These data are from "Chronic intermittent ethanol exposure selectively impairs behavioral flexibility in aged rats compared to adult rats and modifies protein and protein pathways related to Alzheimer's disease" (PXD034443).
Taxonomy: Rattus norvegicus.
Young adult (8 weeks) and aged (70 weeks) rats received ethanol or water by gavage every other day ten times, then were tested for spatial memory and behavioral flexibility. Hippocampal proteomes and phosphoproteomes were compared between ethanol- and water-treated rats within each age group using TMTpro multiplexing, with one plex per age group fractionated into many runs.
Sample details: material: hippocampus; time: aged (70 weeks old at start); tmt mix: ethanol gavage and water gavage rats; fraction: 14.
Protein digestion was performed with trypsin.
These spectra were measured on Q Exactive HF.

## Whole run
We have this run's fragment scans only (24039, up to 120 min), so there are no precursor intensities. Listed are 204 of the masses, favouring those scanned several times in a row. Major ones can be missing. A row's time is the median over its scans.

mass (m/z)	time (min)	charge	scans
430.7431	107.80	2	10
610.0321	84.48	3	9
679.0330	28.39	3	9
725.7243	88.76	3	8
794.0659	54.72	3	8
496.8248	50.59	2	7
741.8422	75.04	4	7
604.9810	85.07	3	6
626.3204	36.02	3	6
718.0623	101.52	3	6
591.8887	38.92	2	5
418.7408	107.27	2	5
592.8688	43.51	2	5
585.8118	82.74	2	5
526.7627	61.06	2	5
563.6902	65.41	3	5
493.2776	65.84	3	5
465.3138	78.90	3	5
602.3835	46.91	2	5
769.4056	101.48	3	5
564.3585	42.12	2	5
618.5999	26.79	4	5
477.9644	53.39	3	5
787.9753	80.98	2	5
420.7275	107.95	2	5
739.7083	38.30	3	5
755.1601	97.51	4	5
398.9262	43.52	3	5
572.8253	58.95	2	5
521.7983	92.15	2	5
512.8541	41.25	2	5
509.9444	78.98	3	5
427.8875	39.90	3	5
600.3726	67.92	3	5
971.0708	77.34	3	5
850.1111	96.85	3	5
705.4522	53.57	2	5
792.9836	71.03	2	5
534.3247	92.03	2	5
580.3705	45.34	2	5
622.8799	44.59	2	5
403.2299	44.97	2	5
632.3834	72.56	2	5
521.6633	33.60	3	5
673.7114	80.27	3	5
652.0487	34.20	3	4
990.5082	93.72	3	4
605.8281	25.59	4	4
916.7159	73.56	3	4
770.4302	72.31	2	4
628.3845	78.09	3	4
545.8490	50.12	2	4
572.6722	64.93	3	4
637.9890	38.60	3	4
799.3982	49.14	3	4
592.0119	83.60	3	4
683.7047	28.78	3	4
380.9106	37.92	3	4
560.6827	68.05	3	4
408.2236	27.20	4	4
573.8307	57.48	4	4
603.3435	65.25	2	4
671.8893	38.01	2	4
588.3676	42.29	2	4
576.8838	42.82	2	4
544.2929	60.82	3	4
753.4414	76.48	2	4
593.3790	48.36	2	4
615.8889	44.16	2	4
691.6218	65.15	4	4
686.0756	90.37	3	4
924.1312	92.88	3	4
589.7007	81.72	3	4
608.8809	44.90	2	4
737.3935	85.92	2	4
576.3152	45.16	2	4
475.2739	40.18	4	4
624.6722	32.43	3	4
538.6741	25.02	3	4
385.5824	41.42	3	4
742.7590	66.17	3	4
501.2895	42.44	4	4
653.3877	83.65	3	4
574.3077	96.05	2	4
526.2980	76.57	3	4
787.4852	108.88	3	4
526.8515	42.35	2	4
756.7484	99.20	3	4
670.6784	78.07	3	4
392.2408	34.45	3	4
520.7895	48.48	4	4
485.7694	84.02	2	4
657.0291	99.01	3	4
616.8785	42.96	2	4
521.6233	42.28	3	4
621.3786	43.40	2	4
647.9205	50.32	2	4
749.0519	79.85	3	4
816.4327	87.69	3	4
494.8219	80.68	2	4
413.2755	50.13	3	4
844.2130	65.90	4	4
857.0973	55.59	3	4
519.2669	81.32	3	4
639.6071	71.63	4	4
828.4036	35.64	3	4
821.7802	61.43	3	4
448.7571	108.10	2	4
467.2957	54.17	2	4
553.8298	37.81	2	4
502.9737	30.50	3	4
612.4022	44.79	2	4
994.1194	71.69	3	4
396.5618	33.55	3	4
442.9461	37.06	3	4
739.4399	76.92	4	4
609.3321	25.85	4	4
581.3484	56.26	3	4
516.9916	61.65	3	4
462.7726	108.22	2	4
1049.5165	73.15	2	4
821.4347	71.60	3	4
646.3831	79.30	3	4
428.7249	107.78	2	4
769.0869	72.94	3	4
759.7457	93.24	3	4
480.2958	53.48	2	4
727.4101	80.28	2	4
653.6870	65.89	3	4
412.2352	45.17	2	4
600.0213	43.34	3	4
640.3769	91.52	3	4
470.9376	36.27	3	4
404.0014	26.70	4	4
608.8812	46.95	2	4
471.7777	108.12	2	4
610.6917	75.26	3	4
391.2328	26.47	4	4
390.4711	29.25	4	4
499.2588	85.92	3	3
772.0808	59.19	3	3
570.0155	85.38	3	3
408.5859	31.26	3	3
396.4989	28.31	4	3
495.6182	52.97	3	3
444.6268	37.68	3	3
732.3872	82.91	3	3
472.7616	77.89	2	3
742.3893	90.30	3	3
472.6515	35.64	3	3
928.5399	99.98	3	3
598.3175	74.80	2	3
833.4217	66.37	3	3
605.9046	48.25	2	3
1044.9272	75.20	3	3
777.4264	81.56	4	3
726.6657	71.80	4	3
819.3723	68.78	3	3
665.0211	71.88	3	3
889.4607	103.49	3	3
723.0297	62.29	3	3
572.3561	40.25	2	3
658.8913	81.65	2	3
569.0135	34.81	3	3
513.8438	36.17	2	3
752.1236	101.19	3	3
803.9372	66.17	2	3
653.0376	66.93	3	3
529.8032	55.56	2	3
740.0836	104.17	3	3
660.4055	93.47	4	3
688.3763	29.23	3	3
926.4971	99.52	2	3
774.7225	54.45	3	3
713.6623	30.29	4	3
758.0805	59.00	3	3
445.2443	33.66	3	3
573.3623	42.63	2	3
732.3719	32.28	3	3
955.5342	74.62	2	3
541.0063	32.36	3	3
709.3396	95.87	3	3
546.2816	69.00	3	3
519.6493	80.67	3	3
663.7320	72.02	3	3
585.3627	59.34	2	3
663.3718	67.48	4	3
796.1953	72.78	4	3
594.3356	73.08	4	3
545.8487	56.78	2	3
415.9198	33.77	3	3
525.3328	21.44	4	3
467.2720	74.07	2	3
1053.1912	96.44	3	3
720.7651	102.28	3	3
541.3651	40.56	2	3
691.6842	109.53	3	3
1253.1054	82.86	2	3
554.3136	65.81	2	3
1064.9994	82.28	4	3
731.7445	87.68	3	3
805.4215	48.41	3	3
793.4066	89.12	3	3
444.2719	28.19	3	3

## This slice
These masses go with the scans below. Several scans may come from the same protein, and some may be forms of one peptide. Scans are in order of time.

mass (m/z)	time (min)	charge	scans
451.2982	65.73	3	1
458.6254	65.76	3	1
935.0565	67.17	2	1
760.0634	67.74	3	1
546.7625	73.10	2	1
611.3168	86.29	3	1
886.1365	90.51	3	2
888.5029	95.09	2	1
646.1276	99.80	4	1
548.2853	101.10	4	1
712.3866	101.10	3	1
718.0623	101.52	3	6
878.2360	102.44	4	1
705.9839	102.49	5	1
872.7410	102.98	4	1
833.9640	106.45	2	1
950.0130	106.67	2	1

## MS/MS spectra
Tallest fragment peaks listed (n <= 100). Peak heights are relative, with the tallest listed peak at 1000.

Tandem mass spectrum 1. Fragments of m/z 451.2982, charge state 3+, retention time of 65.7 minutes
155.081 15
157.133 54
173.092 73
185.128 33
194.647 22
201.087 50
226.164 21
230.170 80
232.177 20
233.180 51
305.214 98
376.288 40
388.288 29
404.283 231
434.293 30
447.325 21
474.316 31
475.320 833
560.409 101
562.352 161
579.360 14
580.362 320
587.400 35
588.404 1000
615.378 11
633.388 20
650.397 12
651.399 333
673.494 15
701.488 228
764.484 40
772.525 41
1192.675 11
First choice: (tmtpro)-VAILAEK(tmtpro)
Conf.: almost certain
Source protein: AP-2 complex subunit alpha-2 (Ap2a2, P18484)
Matched peaks:
mz,ion
226.164,y1^2
580.362,y2
651.399,y3
764.484,y4
404.283,b1
475.320,b2
588.404,b3
701.488,b4
772.525,b5
434.293,y1-NH3
562.352,y2-H2O
633.388,y3-H2O
376.288,a1
447.325,a2
560.409,a3
673.494,a4
157.133,internal AI-CO
173.092,internal AE-CO
185.128,internal AI
201.087,internal AE
305.214,cleaved tag

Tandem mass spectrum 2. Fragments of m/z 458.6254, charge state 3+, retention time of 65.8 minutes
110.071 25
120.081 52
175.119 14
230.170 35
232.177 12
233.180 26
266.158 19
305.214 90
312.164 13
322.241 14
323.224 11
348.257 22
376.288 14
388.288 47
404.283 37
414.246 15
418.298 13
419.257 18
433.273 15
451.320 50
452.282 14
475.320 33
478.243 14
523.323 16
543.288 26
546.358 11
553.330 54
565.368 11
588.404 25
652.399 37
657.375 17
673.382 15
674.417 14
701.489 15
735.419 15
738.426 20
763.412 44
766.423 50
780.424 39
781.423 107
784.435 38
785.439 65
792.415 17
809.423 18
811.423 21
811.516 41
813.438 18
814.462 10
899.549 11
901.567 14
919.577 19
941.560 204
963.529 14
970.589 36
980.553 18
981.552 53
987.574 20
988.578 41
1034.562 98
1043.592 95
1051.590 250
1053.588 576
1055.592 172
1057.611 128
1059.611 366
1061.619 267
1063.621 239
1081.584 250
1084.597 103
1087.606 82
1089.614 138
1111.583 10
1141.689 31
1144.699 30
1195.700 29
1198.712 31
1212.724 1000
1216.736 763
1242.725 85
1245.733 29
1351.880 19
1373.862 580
First choice: (tmtpro)-VAILAEK(tmtpro) with a sodium ion in place of a proton (+21.982 Da) (unlocalised)
Conf.: about even
Source protein: AP-2 complex subunit alpha-2 (Ap2a2, P18484), if the peptide is right
Matched peaks:
mz,ion
451.320,y1
673.382,y3
899.549,y5
970.589,y6
404.283,b1
475.320,b2
588.404,b3
701.489,b4
376.288,a1
1373.862,precursor
305.214,cleaved tag

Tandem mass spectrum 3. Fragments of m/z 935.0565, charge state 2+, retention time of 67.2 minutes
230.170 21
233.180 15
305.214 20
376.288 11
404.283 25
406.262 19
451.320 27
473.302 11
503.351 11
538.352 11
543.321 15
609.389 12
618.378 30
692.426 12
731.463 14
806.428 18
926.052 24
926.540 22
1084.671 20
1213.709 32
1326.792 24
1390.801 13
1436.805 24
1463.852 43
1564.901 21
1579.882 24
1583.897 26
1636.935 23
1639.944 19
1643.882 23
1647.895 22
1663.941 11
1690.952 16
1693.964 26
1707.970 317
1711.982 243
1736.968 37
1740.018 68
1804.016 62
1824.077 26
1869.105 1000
First choice: (tmtpro)-THIETVINALK(tmtpro) with a sodium ion in place of a proton (+21.982 Da); the site is not settled
Conf.: about even
Source protein: AP-2 complex subunit alpha-2 (Ap2a2, P18484), if the peptide is right
Matched peaks:
mz,ion
451.320,y1
1213.709,y8
1326.792,y9
1463.852,y10
406.262,b1
543.321,b2
926.052,precursor-H2O^2
926.540,precursor-NH3^2
1869.105,precursor
305.214,cleaved tag

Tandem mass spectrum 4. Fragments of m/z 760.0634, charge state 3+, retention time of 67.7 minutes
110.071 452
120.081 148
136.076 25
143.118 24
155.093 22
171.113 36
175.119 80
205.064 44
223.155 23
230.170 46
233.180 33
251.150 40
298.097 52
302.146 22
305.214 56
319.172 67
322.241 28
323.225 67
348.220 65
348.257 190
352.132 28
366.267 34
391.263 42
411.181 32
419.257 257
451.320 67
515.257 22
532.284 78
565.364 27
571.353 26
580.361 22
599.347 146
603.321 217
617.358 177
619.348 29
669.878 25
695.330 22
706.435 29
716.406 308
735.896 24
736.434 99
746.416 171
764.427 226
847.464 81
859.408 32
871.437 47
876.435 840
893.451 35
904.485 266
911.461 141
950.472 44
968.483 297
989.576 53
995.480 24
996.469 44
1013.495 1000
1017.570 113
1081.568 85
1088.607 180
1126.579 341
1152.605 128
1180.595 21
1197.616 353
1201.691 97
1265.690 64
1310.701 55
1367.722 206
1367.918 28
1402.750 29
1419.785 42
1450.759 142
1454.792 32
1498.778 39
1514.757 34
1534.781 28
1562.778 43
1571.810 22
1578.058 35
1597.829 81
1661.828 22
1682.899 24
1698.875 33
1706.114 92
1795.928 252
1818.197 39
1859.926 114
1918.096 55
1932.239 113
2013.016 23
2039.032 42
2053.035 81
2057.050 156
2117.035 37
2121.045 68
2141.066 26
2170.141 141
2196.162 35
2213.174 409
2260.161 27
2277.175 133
First choice: (tmtpro)-NPTFM(ox)GLALHC(cam)IANVGSR
Conf.: almost certain
Source protein: AP-2 complex subunit alpha-2 (Ap2a2, P18484)
Matched peaks:
mz,ion
175.119,y1
319.172,y3
532.284,y5
603.321,y6
716.406,y7
876.435,y8
1013.495,y9
1126.579,y10
1197.616,y11
1310.701,y12
1367.722,y13
1514.757,y14
1661.828,y15
1859.926,y17
419.257,b1
617.358,b3
764.427,b4
911.461,b5
968.483,b6
1081.568,b7
1152.605,b8
1265.690,b9
1402.750,b10
1562.778,b11
302.146,y3-NH3
515.257,y5-NH3
859.408,y8-NH3
995.480,y9-H2O
996.469,y9-NH3
1180.595,y11-NH3
1450.759,y14-CH4SO
1597.829,y15-CH4SO
1698.875,y16-CH4SO
1795.928,y17-CH4SO
599.347,b3-H2O
746.416,b4-H2O
847.464,b5-CH4SO
893.451,b5-H2O
904.485,b6-CH4SO
950.472,b6-H2O
1017.570,b7-CH4SO
1088.607,b8-CH4SO
1201.691,b9-CH4SO
1498.778,b11-CH4SO
1682.899,b13-CH4SO
391.263,a1
736.434,a4
1534.781,a11
143.118,internal GL-CO
171.113,internal GL
205.064,internal M(ox)G
223.155,internal LH-CO
251.150,internal LH
298.097,internal HC(cam)
352.132,internal FM(ox)G
411.181,internal LHC(cam)
110.071,imm. H
120.081,imm. F
305.214,cleaved tag

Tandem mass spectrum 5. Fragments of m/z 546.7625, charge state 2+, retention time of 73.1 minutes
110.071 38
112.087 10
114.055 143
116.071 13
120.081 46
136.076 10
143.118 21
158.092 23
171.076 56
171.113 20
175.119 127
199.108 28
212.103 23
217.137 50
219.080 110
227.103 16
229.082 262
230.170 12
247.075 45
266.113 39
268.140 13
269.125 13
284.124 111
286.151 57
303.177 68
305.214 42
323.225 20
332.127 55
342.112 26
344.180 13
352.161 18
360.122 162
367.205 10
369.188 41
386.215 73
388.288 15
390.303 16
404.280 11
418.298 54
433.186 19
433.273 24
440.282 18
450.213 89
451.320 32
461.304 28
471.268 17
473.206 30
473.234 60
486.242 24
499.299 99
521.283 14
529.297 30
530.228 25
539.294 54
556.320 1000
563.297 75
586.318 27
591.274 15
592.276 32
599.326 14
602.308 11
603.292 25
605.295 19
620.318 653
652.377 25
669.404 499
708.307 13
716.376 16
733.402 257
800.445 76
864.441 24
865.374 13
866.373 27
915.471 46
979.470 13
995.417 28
First choice: (ac)-ADMLGLM(ox)QR
Conf.: almost certain
Source protein: Adenylyl cyclase-associated protein 2 (Cap2, P52481)
Matched peaks:
mz,ion
175.119,y1
303.177,y2
450.213,y3
563.297,y4
620.318,y5
733.402,y6
367.205,y6^2
864.441,y7
979.470,y8
114.055,b1
229.082,b2
360.122,b3
473.206,b4
530.228,b5
158.092,y1-NH3
286.151,y2-NH3
386.215,y3-CH4SO
433.186,y3-NH3
499.299,y4-CH4SO
556.320,y5-CH4SO
603.292,y5-NH3
669.404,y6-CH4SO
716.376,y6-NH3
800.445,y7-CH4SO
915.471,y8-CH4SO
342.112,b3-H2O
332.127,a3
143.118,internal LG-CO
171.113,internal LG
219.080,internal DM-CO
247.075,internal DM
112.087,imm. R-NH3

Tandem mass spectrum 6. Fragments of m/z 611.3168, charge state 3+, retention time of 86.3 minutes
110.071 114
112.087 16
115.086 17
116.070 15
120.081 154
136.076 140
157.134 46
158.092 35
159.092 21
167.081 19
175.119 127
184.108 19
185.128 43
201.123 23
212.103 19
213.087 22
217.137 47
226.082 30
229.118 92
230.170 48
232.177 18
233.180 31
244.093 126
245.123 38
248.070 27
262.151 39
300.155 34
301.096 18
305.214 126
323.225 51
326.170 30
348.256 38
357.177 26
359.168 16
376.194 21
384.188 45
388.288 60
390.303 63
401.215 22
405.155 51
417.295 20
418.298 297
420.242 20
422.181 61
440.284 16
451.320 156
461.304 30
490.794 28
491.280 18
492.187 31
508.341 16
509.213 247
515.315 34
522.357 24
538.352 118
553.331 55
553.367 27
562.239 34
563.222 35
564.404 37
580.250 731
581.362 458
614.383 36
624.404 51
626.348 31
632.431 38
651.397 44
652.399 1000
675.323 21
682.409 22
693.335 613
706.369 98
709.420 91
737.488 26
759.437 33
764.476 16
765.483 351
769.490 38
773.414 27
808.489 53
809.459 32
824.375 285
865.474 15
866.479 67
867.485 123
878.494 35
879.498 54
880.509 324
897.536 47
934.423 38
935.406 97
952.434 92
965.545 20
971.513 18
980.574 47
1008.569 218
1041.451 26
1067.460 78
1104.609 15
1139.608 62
First choice: (tmtpro)-LYALDQMIASC(cam)SR
Conf.: almost certain
Source protein: RB1-inducible coiled-coil protein 1 (Rb1cc1, D3ZHK4)
Matched peaks:
mz,ion
175.119,y1
262.151,y2
422.181,y3
509.213,y4
580.250,y5
693.335,y6
824.375,y7
952.434,y8
1067.460,y9
418.298,b1
581.362,b2
652.399,b3
765.483,b4
880.509,b5
1008.569,b6
1139.608,b7
158.092,y1-NH3
245.123,y2-NH3
405.155,y3-NH3
492.187,y4-NH3
562.239,y5-H2O
563.222,y5-NH3
675.323,y6-H2O
934.423,y8-H2O
935.406,y8-NH3
390.303,a1
553.367,a2
624.404,a3
737.488,a4
980.574,a6
157.134,internal AL-CO
185.128,internal AL
201.123,internal LD-CO
229.118,internal LD
244.093,internal DQ
248.070,internal SC(cam)
300.155,internal ALD
357.177,internal LDQ
112.087,imm. R-NH3
136.076,imm. Y
305.214,cleaved tag

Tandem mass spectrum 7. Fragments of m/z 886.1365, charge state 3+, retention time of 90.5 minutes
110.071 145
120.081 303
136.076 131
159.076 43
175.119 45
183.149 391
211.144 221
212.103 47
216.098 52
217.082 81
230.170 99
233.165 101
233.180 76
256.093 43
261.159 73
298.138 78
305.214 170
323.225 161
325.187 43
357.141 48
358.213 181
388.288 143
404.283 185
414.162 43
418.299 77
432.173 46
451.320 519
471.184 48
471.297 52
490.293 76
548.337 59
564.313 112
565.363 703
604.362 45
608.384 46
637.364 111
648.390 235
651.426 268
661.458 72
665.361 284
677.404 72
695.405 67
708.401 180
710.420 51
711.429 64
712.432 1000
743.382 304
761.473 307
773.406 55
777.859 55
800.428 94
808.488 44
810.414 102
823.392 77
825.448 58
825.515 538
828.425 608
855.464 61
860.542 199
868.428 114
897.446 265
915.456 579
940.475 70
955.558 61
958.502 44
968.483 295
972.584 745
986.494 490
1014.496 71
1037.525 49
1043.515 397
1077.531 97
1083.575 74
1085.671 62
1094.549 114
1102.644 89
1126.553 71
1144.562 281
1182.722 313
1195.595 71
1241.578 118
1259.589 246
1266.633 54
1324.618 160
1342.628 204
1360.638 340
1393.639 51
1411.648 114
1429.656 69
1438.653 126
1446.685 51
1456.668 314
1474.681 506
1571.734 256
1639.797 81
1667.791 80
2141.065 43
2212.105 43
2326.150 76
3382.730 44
First choice: (tmtpro)-VC(cam)TYSAGTDTNPIFLFNK(tmtpro)
Conf.: almost certain
Source protein: RB1-inducible coiled-coil protein 1 (Rb1cc1, D3ZHK4)
Matched peaks:
mz,ion
451.320,y1
565.363,y2
712.432,y3
825.515,y4
972.584,y5
1085.671,y6
1182.722,y7
404.283,b1
564.313,b2
665.361,b3
828.425,b4
915.456,b5
986.494,b6
1043.515,b7
1144.562,b8
1259.589,b9
1360.638,b10
1474.681,b11
1571.734,b12
548.337,y2-NH3
695.405,y3-NH3
808.488,y4-NH3
955.558,y5-NH3
810.414,b4-H2O
897.446,b5-H2O
968.483,b6-H2O
1126.553,b8-H2O
1241.578,b9-H2O
1342.628,b10-H2O
1456.668,b11-H2O
1667.791,b13-NH3
637.364,a3
800.428,a4
958.502,a6
1446.685,a11
159.076,internal SA
183.149,internal PI-CO
211.144,internal PI
212.103,internal NP
216.098,internal TN
217.082,internal TD
233.165,internal IF-CO
261.159,internal IF
325.187,internal NPI
358.213,internal PIF
432.173,internal TDTN
471.297,internal PIFL
120.081,imm. F
136.076,imm. Y
305.214,cleaved tag

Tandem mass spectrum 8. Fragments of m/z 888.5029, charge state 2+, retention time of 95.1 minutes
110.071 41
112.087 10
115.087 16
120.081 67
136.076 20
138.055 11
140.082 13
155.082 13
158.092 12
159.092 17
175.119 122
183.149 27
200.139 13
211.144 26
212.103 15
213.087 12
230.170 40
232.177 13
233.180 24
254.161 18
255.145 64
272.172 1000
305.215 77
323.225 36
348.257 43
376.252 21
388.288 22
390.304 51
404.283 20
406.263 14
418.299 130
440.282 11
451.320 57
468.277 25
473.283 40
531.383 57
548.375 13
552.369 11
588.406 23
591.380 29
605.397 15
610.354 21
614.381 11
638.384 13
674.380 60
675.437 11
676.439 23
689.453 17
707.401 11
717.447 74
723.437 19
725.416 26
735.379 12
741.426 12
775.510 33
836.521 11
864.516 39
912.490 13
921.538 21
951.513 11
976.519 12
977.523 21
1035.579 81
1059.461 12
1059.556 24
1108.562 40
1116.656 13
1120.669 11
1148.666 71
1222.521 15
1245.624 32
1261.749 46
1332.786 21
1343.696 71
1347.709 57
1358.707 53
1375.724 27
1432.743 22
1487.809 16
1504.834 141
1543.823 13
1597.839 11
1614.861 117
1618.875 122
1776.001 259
First choice: (tmtpro)-ILGEFGNLIAGDPR
Conf.: almost certain
Source protein: AP-2 complex subunit alpha-2 (Ap2a2, P18484)
Matched peaks:
mz,ion
175.119,y1
272.172,y2
741.426,y7
912.490,y9
1059.556,y10
1245.624,y12
1358.707,y13
418.299,b1
531.383,b2
588.406,b3
717.447,b4
864.516,b5
921.538,b6
1035.579,b7
1148.666,b8
1261.749,b9
1332.786,b10
1504.834,b12
158.092,y1-NH3
254.161,y2-H2O
255.145,y2-NH3
1487.809,b12-NH3
390.304,a1
689.453,a4
836.521,a5
1120.669,a8
1776.001,precursor
213.087,internal DP
112.087,imm. R-NH3
120.081,imm. F
305.215,cleaved tag

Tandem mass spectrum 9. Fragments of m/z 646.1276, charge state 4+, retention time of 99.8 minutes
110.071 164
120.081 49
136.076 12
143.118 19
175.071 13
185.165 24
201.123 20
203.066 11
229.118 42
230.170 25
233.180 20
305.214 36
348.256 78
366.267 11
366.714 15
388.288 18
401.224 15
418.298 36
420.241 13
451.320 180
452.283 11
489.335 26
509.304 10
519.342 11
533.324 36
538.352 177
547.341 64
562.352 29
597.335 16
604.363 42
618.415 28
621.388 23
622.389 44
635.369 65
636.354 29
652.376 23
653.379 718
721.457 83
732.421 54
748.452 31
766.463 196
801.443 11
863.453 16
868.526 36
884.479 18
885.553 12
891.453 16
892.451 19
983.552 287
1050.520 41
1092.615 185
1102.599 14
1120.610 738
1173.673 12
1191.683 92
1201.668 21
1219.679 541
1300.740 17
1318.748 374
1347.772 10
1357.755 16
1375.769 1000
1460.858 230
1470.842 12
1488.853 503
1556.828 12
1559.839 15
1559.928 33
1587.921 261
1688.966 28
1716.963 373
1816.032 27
First choice: (tmtpro)-FGLVFDHVVGIVEVIN(deam)SK(tmtpro)
Conf.: almost certain
Source protein: Adenylyl cyclase-associated protein 2 (Cap2, P52481)
Matched peaks:
mz,ion
451.320,y1
538.352,y2
653.379,y3
766.463,y4
452.283,b1
509.304,b2
622.389,b3
721.457,b4
868.526,b5
983.552,b6
1120.610,b7
1219.679,b8
1318.748,b9
1375.769,b10
1488.853,b11
1587.921,b12
1716.963,b13
1816.032,b14
635.369,y3-H2O
636.354,y3-NH3
748.452,y4-H2O
1102.599,b7-H2O
1201.668,b8-H2O
1300.740,b9-H2O
1357.755,b10-H2O
1470.842,b11-H2O
1092.615,a7
1191.683,a8
1347.772,a10
1460.858,a11
1559.928,a12
1688.966,a13
175.071,internal N(deam)S-CO
201.123,internal VE-CO
203.066,internal N(deam)S
229.118,internal VE
110.071,imm. H
120.081,imm. F
305.214,cleaved tag

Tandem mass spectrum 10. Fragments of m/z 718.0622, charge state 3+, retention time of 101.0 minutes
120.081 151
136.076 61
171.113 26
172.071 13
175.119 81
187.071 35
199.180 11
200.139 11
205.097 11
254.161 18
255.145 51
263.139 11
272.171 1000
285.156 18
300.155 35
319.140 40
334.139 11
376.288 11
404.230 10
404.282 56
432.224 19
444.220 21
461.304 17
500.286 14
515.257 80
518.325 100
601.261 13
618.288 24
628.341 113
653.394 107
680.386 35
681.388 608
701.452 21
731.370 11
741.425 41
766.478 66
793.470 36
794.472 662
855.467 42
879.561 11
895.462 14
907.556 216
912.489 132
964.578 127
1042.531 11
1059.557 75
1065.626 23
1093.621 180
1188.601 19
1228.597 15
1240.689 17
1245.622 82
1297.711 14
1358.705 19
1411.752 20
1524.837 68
Compared with scan 8, this peptide measures about 376.17 Da heavier. Shared peaks include scan 8's y1, y2, y7, y9, y10, y12 and y13. Shifted by that mass: that scan's b1 to 794.472 (b5 here), b2 to 907.556 (b6 here), b3 to 964.578 (b7 here), b4 to 1093.621 (b8 here), b5 to 1240.689 (b9 here).
First choice: (tmtpro)-VGGYILGEFGNLIAGDPR
Conf.: almost certain
Source protein: AP-2 complex subunit alpha-2 (Ap2a2, P18484)
Matched peaks:
mz,ion
175.119,y1
272.171,y2
444.220,y4
515.257,y5
628.341,y6
741.425,y7
855.467,y8
912.489,y9
1059.557,y10
1188.601,y11
1245.622,y12
1358.705,y13
404.282,b1
461.304,b2
518.325,b3
681.388,b4
794.472,b5
907.556,b6
964.578,b7
1093.621,b8
1240.689,b9
1297.711,b10
1411.752,b11
1524.837,b12
254.161,y2-H2O
255.145,y2-NH3
895.462,y9-NH3
1042.531,y10-NH3
1228.597,y12-NH3
376.288,a1
653.394,a4
766.478,a5
879.561,a6
1065.626,a8
171.113,internal LG
172.071,internal GN
187.071,internal GE
205.097,internal FG
285.156,internal GNL
300.155,internal LGE
319.140,internal FGN
334.139,internal GEF
432.224,internal FGNL
120.081,imm. F
136.076,imm. Y

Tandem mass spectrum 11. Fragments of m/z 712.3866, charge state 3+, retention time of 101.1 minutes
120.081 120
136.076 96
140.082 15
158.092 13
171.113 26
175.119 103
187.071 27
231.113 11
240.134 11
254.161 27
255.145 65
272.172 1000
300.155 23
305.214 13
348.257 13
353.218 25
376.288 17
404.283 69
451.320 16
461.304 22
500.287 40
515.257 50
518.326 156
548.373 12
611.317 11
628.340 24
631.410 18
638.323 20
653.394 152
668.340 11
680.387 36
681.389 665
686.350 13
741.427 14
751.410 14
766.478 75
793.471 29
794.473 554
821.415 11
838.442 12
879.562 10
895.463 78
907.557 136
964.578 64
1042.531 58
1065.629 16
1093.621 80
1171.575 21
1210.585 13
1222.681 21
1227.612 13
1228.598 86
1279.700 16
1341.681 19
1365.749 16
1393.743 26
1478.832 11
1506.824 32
Compared with scan 10, the neutral mass is about 17.03 Da lighter. The peaks in common include scan 10's b6, b7, b8, y1, y2, y5, y6 and y7. Shifted by that mass: that scan's y8 to 838.442, y9 to 895.463, y10 to 1042.531, y11 to 1171.575, y12 to 1228.598.
First choice: (tmtpro)-VGGYILGEFGN(-nh3)LIAGDPR
Conf.: more likely than not
Source protein: AP-2 complex subunit alpha-2 (Ap2a2, P18484), if the peptide is right
Matched peaks:
mz,ion
175.119,y1
272.172,y2
515.257,y5
628.340,y6
741.427,y7
838.442,y8
895.463,y9
1042.531,y10
1171.575,y11
1228.598,y12
1341.681,y13
404.283,b1
461.304,b2
518.326,b3
681.389,b4
794.473,b5
907.557,b6
964.578,b7
1093.621,b8
158.092,y1-NH3
254.161,y2-H2O
255.145,y2-NH3
611.317,y6-NH3
821.415,y8-NH3
1210.585,y12-H2O
1222.681,b9-H2O
1279.700,b10-H2O
376.288,a1
653.394,a4
766.478,a5
879.562,a6
1065.629,a8
171.113,internal LG
187.071,internal GE
300.155,internal LGE
120.081,imm. F
136.076,imm. Y
305.214,cleaved tag

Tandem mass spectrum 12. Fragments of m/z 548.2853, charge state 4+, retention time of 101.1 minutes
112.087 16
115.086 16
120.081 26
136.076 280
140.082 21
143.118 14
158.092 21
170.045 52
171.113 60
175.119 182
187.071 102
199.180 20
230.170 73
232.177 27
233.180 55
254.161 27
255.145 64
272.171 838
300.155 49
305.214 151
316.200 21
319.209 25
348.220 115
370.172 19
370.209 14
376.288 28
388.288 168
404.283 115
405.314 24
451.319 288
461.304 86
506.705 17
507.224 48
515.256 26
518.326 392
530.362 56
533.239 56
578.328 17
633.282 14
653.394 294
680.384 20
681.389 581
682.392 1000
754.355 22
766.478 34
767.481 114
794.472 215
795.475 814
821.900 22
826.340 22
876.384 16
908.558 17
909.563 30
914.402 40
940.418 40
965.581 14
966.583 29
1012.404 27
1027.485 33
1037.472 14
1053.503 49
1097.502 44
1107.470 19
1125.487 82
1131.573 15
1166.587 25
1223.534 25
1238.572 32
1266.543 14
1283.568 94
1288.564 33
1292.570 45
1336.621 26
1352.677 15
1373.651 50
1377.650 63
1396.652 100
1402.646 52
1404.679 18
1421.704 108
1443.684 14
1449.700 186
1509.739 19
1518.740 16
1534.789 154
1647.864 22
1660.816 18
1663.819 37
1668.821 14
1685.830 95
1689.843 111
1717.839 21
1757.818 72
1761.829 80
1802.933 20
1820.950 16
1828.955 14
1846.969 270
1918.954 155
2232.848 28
Against scan 10, the neutral mass is about 37.95 Da heavier. The peaks in common include that scan's b1, b2, b3, b4, b5, y1, y2 and y5. Shifted by that mass: scan 10's b8 to 1131.573, b11 to 1449.700, y12 to 1283.568, y13 to 1396.652.
First choice: (tmtpro)-VGGYILGEFGNLIAGDPR with a calcium ion in place of two protons (+37.947 Da); the site is not settled
Conf.: highly likely
Source protein: AP-2 complex subunit alpha-2 (Ap2a2, P18484)
Matched peaks:
mz,ion
175.119,y1
272.171,y2
515.256,y5
1283.568,y12
1396.652,y13
1509.739,y14
404.283,b1
461.304,b2
518.326,b3
681.389,b4
794.472,b5
1131.573,b8
1449.700,b11
1918.954,b16
158.092,y1-NH3
254.161,y2-H2O
255.145,y2-NH3
370.172,y3-NH3
1266.543,y12-NH3
633.282,y12-H2O^2
376.288,a1
653.394,a4
766.478,a5
1421.704,a11
112.087,imm. R-NH3
120.081,imm. F
136.076,imm. Y
305.214,cleaved tag

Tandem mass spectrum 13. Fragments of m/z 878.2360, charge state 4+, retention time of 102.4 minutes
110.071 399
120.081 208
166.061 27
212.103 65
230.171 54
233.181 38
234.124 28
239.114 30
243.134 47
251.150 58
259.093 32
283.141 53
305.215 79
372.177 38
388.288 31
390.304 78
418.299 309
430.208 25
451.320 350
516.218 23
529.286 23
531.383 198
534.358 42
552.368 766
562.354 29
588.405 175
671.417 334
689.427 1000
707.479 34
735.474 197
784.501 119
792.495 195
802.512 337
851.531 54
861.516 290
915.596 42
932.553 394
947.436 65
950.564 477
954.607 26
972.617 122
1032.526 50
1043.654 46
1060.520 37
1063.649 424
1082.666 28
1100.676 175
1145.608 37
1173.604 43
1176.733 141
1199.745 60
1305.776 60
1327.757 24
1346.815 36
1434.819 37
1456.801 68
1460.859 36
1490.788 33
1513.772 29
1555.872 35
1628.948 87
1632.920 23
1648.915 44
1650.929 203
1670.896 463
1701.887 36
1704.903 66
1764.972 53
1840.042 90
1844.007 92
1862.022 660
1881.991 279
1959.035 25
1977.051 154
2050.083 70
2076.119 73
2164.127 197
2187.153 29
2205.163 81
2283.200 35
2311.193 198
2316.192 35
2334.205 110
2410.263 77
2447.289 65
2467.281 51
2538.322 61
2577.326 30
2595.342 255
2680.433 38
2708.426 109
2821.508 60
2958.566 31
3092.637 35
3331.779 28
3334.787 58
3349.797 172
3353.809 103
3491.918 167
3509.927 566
First choice: (tmtpro)-IIGFGSALLEEVDPNPANFVGAGIIHTK(tmtpro) with a sodium ion in place of a proton (+21.982 Da); the site is not settled
Conf.: highly likely
Source protein: AP-2 complex subunit alpha-2 (Ap2a2, P18484)
Matched peaks:
mz,ion
451.320,y1
552.368,y2
689.427,y3
802.512,y4
915.596,y5
972.617,y6
1043.654,y7
1100.676,y8
1199.745,y9
1346.815,y10
1460.859,y11
1628.948,y13
1840.042,y15
1977.051,y16
2076.119,y17
2205.163,y18
2334.205,y19
2447.289,y20
3092.637,y27
418.299,b1
531.383,b2
588.405,b3
735.474,b4
792.495,b5
950.564,b7
1063.649,b8
1176.733,b9
1305.776,b10
1434.819,b11
1670.896,b13
1881.991,b15
2050.083,b17
2164.127,b18
2311.193,b19
2410.263,b20
2467.281,b21
2538.322,b22
2595.342,b23
2708.426,b24
2821.508,b25
2958.566,b26
534.358,y2-H2O
671.417,y3-H2O
784.501,y4-H2O
954.607,y6-H2O
1082.666,y8-H2O
1959.035,y16-H2O
2187.153,y18-H2O
2316.192,y19-H2O
861.516,b6-H2O
932.553,b7-H2O
2577.326,b23-H2O
390.304,a1
707.479,a4
2283.200,a19
2680.433,a24
3509.927,precursor
212.103,internal PN
239.114,internal HT
243.134,internal LE
251.150,internal IH
259.093,internal EE
283.141,internal NPA
372.177,internal LEE
430.208,internal PANF
110.071,imm. H
120.081,imm. F
305.215,cleaved tag

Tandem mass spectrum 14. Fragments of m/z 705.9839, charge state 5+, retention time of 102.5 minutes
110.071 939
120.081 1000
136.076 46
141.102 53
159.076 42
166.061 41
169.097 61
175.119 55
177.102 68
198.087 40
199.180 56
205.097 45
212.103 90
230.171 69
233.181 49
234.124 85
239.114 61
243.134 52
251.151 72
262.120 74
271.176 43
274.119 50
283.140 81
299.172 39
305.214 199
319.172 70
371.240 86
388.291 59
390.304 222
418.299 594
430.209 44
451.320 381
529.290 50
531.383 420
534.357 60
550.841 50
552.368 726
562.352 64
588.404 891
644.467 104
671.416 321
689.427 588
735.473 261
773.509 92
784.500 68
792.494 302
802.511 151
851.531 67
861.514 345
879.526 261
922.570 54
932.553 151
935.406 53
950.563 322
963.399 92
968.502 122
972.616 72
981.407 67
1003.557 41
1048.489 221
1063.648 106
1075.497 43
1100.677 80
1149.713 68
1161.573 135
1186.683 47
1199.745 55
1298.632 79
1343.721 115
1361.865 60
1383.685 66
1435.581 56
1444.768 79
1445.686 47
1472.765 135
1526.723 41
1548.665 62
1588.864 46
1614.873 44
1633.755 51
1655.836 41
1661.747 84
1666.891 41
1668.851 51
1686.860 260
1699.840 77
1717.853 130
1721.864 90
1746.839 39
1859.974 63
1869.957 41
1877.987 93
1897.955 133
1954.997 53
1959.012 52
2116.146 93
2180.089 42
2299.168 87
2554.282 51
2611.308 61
Against scan 13, the neutral mass is about 15.97 Da heavier. Shared peaks include that scan's b8, y1, y2, y3, y4, y6, y8 and y9. Moved by the same mass: that scan's b13 to 1686.860, b15 to 1897.955, b18 to 2180.089, b22 to 2554.282, b23 to 2611.308.
First choice: (tmtpro)-IIGFGSALLEEVDPNPANFVGAGIIHTK(tmtpro), carrying a calcium ion in place of two protons (+37.947 Da) at an undetermined site
Conf.: highly likely
Source protein: AP-2 complex subunit alpha-2 (Ap2a2, P18484)
Matched peaks:
mz,ion
451.320,y1
552.368,y2
689.427,y3
802.511,y4
972.616,y6
1100.677,y8
550.841,y8^2
1199.745,y9
418.299,b1
531.383,b2
588.404,b3
735.473,b4
792.494,b5
879.526,b6
950.563,b7
1063.648,b8
1343.721,b10
1472.765,b11
1686.860,b13
1897.955,b15
2180.089,b18
2554.282,b22
2611.308,b23
534.357,y2-H2O
671.416,y3-H2O
784.500,y4-H2O
861.514,b6-H2O
932.553,b7-H2O
1668.851,b13-H2O
390.304,a1
851.531,a6
922.570,a7
1444.768,a11
1869.957,a15
141.102,internal PA-CO
159.076,internal SA
169.097,internal PA
177.102,internal GF-CO
205.097,internal GF
212.103,internal PN
234.124,internal NF-CO
239.114,internal HT
251.151,internal IH
262.120,internal NF
283.140,internal NPA
299.172,internal GAGI
430.209,internal PANF
110.071,imm. H
120.081,imm. F
305.214,cleaved tag

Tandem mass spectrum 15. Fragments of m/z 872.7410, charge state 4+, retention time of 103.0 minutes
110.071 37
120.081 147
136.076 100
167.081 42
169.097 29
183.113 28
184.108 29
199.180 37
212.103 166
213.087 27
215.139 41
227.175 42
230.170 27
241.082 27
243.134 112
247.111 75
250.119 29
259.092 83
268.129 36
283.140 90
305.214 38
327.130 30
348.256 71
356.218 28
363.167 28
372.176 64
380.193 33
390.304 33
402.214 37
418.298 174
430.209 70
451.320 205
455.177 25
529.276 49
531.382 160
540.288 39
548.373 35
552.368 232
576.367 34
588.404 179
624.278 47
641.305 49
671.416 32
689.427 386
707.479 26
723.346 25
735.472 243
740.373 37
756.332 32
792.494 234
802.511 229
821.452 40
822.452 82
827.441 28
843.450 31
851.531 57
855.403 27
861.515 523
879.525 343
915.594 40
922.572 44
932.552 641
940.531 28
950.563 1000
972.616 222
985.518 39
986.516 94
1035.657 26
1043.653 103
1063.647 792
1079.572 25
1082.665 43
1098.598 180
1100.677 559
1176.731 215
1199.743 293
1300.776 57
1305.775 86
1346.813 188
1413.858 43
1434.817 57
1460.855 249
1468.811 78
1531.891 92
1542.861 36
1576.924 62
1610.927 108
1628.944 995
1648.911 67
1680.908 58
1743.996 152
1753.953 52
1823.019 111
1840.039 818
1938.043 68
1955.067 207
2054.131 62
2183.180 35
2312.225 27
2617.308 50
Relative to scan 13, this peptide measures about 21.98 Da lighter. Shared peaks include that scan's y6, y7, y8, y9, y10, y11, y13 and y15. Moved by the same mass: that scan's b13 to 1648.911, y16 to 1955.067, y17 to 2054.131, y18 to 2183.180, y19 to 2312.225.
First choice: (tmtpro)-IIGFGSALLEEVDPNPANFVGAGIIHTK(tmtpro)
Conf.: almost certain
Source protein: AP-2 complex subunit alpha-2 (Ap2a2, P18484)
Matched peaks:
mz,ion
451.320,y1
552.368,y2
689.427,y3
802.511,y4
915.594,y5
972.616,y6
1043.653,y7
1100.677,y8
1199.743,y9
1346.813,y10
1460.855,y11
1531.891,y12
1628.944,y13
1840.039,y15
1955.067,y16
2054.131,y17
2183.180,y18
2312.225,y19
418.298,b1
531.382,b2
588.404,b3
735.472,b4
792.494,b5
879.525,b6
950.563,b7
1063.647,b8
1176.731,b9
1305.775,b10
1434.817,b11
1648.911,b13
671.416,y3-H2O
1082.665,y8-H2O
1610.927,y13-H2O
1823.019,y15-NH3
1938.043,y16-NH3
861.515,b6-H2O
932.552,b7-H2O
390.304,a1
707.479,a4
851.531,a6
922.572,a7
1035.657,a8
169.097,internal PA
184.108,internal PN-CO
199.180,internal LL-CO
212.103,internal PN
213.087,internal DP
215.139,internal LE-CO
227.175,internal LL
241.082,internal EE-H2O
243.134,internal LE
259.092,internal EE
283.140,internal NPA
327.130,internal DPN
356.218,internal LLE
363.167,internal FGSA
372.176,internal LEE
380.193,internal PNPA
430.209,internal PANF
529.276,internal PANFV
641.305,internal PNPANF
110.071,imm. H
120.081,imm. F
305.214,cleaved tag

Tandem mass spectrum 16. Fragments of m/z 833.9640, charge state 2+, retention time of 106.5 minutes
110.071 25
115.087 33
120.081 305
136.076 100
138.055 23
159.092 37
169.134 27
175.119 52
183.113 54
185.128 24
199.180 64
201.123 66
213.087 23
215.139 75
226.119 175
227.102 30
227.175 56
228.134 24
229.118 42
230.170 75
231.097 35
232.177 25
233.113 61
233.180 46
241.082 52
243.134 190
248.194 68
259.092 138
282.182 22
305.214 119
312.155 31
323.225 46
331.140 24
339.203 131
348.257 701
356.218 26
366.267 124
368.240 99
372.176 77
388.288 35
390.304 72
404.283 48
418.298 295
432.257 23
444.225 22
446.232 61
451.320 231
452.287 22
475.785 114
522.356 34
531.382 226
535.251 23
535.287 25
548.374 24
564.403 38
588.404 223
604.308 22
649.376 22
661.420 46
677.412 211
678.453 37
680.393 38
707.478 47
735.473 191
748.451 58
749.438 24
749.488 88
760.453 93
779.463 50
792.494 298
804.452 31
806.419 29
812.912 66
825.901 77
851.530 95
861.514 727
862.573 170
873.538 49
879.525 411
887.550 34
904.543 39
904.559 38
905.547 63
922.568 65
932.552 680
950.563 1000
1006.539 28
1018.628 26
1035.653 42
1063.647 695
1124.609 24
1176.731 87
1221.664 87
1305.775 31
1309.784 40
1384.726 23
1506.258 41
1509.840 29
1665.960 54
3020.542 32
Relative to scan 15, the neutral mass is about 1821.02 Da lighter. Recurring here: scan 15's b3, b4, b5, b6, b7, b8, b9 and b10. Shifted by that mass: scan 15's y17 to 233.113 (y2 here).
First choice: (tmtpro)-IIGFGSALLEEVD
Conf.: almost certain
Source protein: AP-2 complex subunit alpha-2 (Ap2a2, P18484)
Matched peaks:
mz,ion
233.113,y2
418.298,b1
531.382,b2
588.404,b3
735.473,b4
792.494,b5
879.525,b6
950.563,b7
1063.647,b8
1176.731,b9
1305.775,b10
861.514,b6-H2O
932.552,b7-H2O
390.304,a1
707.478,a4
851.530,a6
922.568,a7
1035.653,a8
185.128,internal AL
199.180,internal LL-CO
201.123,internal EV-CO
215.139,internal LE-CO
227.175,internal LL
229.118,internal EV
231.097,internal EE-CO
241.082,internal EE-H2O
243.134,internal LE
259.092,internal EE
356.218,internal LLE
372.176,internal LEE
120.081,imm. F
305.214,cleaved tag

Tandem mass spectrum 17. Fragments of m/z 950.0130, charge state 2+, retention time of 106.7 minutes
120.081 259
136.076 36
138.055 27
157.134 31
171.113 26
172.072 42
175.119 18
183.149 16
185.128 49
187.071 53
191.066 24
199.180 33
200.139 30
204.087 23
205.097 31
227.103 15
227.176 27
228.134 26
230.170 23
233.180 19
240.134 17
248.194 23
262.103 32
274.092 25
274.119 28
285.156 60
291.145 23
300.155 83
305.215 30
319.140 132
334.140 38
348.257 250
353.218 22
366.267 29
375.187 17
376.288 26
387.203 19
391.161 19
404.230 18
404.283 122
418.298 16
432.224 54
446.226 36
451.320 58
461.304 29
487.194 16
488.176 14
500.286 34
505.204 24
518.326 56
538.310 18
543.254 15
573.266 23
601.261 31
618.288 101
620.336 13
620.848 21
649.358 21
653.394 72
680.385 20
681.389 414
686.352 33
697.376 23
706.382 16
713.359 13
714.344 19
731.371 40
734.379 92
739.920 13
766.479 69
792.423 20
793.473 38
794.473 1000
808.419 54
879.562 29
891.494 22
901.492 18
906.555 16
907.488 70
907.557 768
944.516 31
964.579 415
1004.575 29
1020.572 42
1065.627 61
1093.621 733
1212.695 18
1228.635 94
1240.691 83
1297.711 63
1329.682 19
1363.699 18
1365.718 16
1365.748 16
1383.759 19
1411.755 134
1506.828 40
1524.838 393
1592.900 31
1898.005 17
Against scan 10, the neutral mass is about 253.15 Da lighter. Shared peaks include that scan's b5, b6, b7, b8, b9, b10, b11 and b12. Moved by the same mass: scan 10's y4 to 191.066 (y2 here), y5 to 262.103 (y3 here), y6 to 375.187 (y4 here).
First choice: (tmtpro)-VGGYILGEFGNLIAGD
Conf.: almost certain
Source protein: AP-2 complex subunit alpha-2 (Ap2a2, P18484)
Matched peaks:
mz,ion
191.066,y2
262.103,y3
375.187,y4
404.283,b1
461.304,b2
518.326,b3
681.389,b4
794.473,b5
907.557,b6
964.579,b7
1093.621,b8
1240.691,b9
1297.711,b10
1411.755,b11
1524.838,b12
1363.699,y13-H2O
1506.828,b12-H2O
376.288,a1
653.394,a4
766.479,a5
879.562,a6
1065.627,a8
1212.695,a9
1383.759,a11
157.134,internal IA-CO
171.113,internal LG
172.072,internal GN
185.128,internal IA
187.071,internal GE
199.180,internal IL-CO
200.139,internal NL-CO
205.097,internal FG
227.176,internal IL
228.134,internal NL
285.156,internal GNL
300.155,internal LGE
319.140,internal FGN
334.140,internal GEF
391.161,internal GEFG
432.224,internal FGNL
120.081,imm. F
136.076,imm. Y
305.215,cleaved tag

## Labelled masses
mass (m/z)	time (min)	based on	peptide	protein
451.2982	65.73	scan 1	(tmtpro)-VAILAEK(tmtpro)	Ap2a2
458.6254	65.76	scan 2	(tmtpro)-VAILAEK(tmtpro) plus a sodium ion in place of a proton (+21.982 Da), site not determined (only a guess)	Ap2a2, if the peptide is right
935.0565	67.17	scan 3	(tmtpro)-THIETVINALK(tmtpro), carrying a sodium ion in place of a proton (+21.982 Da) at an undetermined site (only a guess)	Ap2a2, if the peptide is right
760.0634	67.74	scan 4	(tmtpro)-NPTFM(ox)GLALHC(cam)IANVGSR	Ap2a2
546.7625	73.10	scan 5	(ac)-ADMLGLM(ox)QR	Cap2
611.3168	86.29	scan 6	(tmtpro)-LYALDQMIASC(cam)SR	Rb1cc1
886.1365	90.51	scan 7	(tmtpro)-VC(cam)TYSAGTDTNPIFLFNK(tmtpro)	Rb1cc1
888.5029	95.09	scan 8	(tmtpro)-ILGEFGNLIAGDPR	Ap2a2
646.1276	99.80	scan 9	(tmtpro)-FGLVFDHVVGIVEVIN(deam)SK(tmtpro)	Cap2
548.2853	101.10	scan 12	(tmtpro)-VGGYILGEFGNLIAGDPR + a calcium ion in place of two protons (+37.947 Da) (site open)	Ap2a2
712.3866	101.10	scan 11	(tmtpro)-VGGYILGEFGN(-nh3)LIAGDPR (uncertain)	Ap2a2, if the peptide is right
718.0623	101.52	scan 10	(tmtpro)-VGGYILGEFGNLIAGDPR	Ap2a2
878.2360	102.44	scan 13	(tmtpro)-IIGFGSALLEEVDPNPANFVGAGIIHTK(tmtpro), carrying a sodium ion in place of a proton (+21.982 Da) at an undetermined site	Ap2a2
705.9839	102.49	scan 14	(tmtpro)-IIGFGSALLEEVDPNPANFVGAGIIHTK(tmtpro), carrying a calcium ion in place of two protons (+37.947 Da) at an undetermined site	Ap2a2
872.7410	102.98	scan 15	(tmtpro)-IIGFGSALLEEVDPNPANFVGAGIIHTK(tmtpro)	Ap2a2
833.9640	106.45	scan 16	(tmtpro)-IIGFGSALLEEVD	Ap2a2
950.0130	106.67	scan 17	(tmtpro)-VGGYILGEFGNLIAGD	Ap2a2

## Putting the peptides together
- Scans 1, 4, 8, 10, 12, 13, 14, 15, 16 and 17: 7 peptides of AP-2 complex subunit alpha-2 (Ap2a2, P18484). These scans cover residues 124-141, 427-433, 498-515 and 869-896 of its 938 residues. Scans 2, 3 and 11 may belong here too.
- Scans 5 and 9: 2 peptides of Adenylyl cyclase-associated protein 2 (Cap2, P52481). These scans cover residues 2-10 and 381-398 of its 477 residues.
- Scans 6 and 7: 2 peptides of RB1-inducible coiled-coil protein 1 (Rb1cc1, D3ZHK4). These scans cover residues 59-76 and 368-380 of its 1588 residues.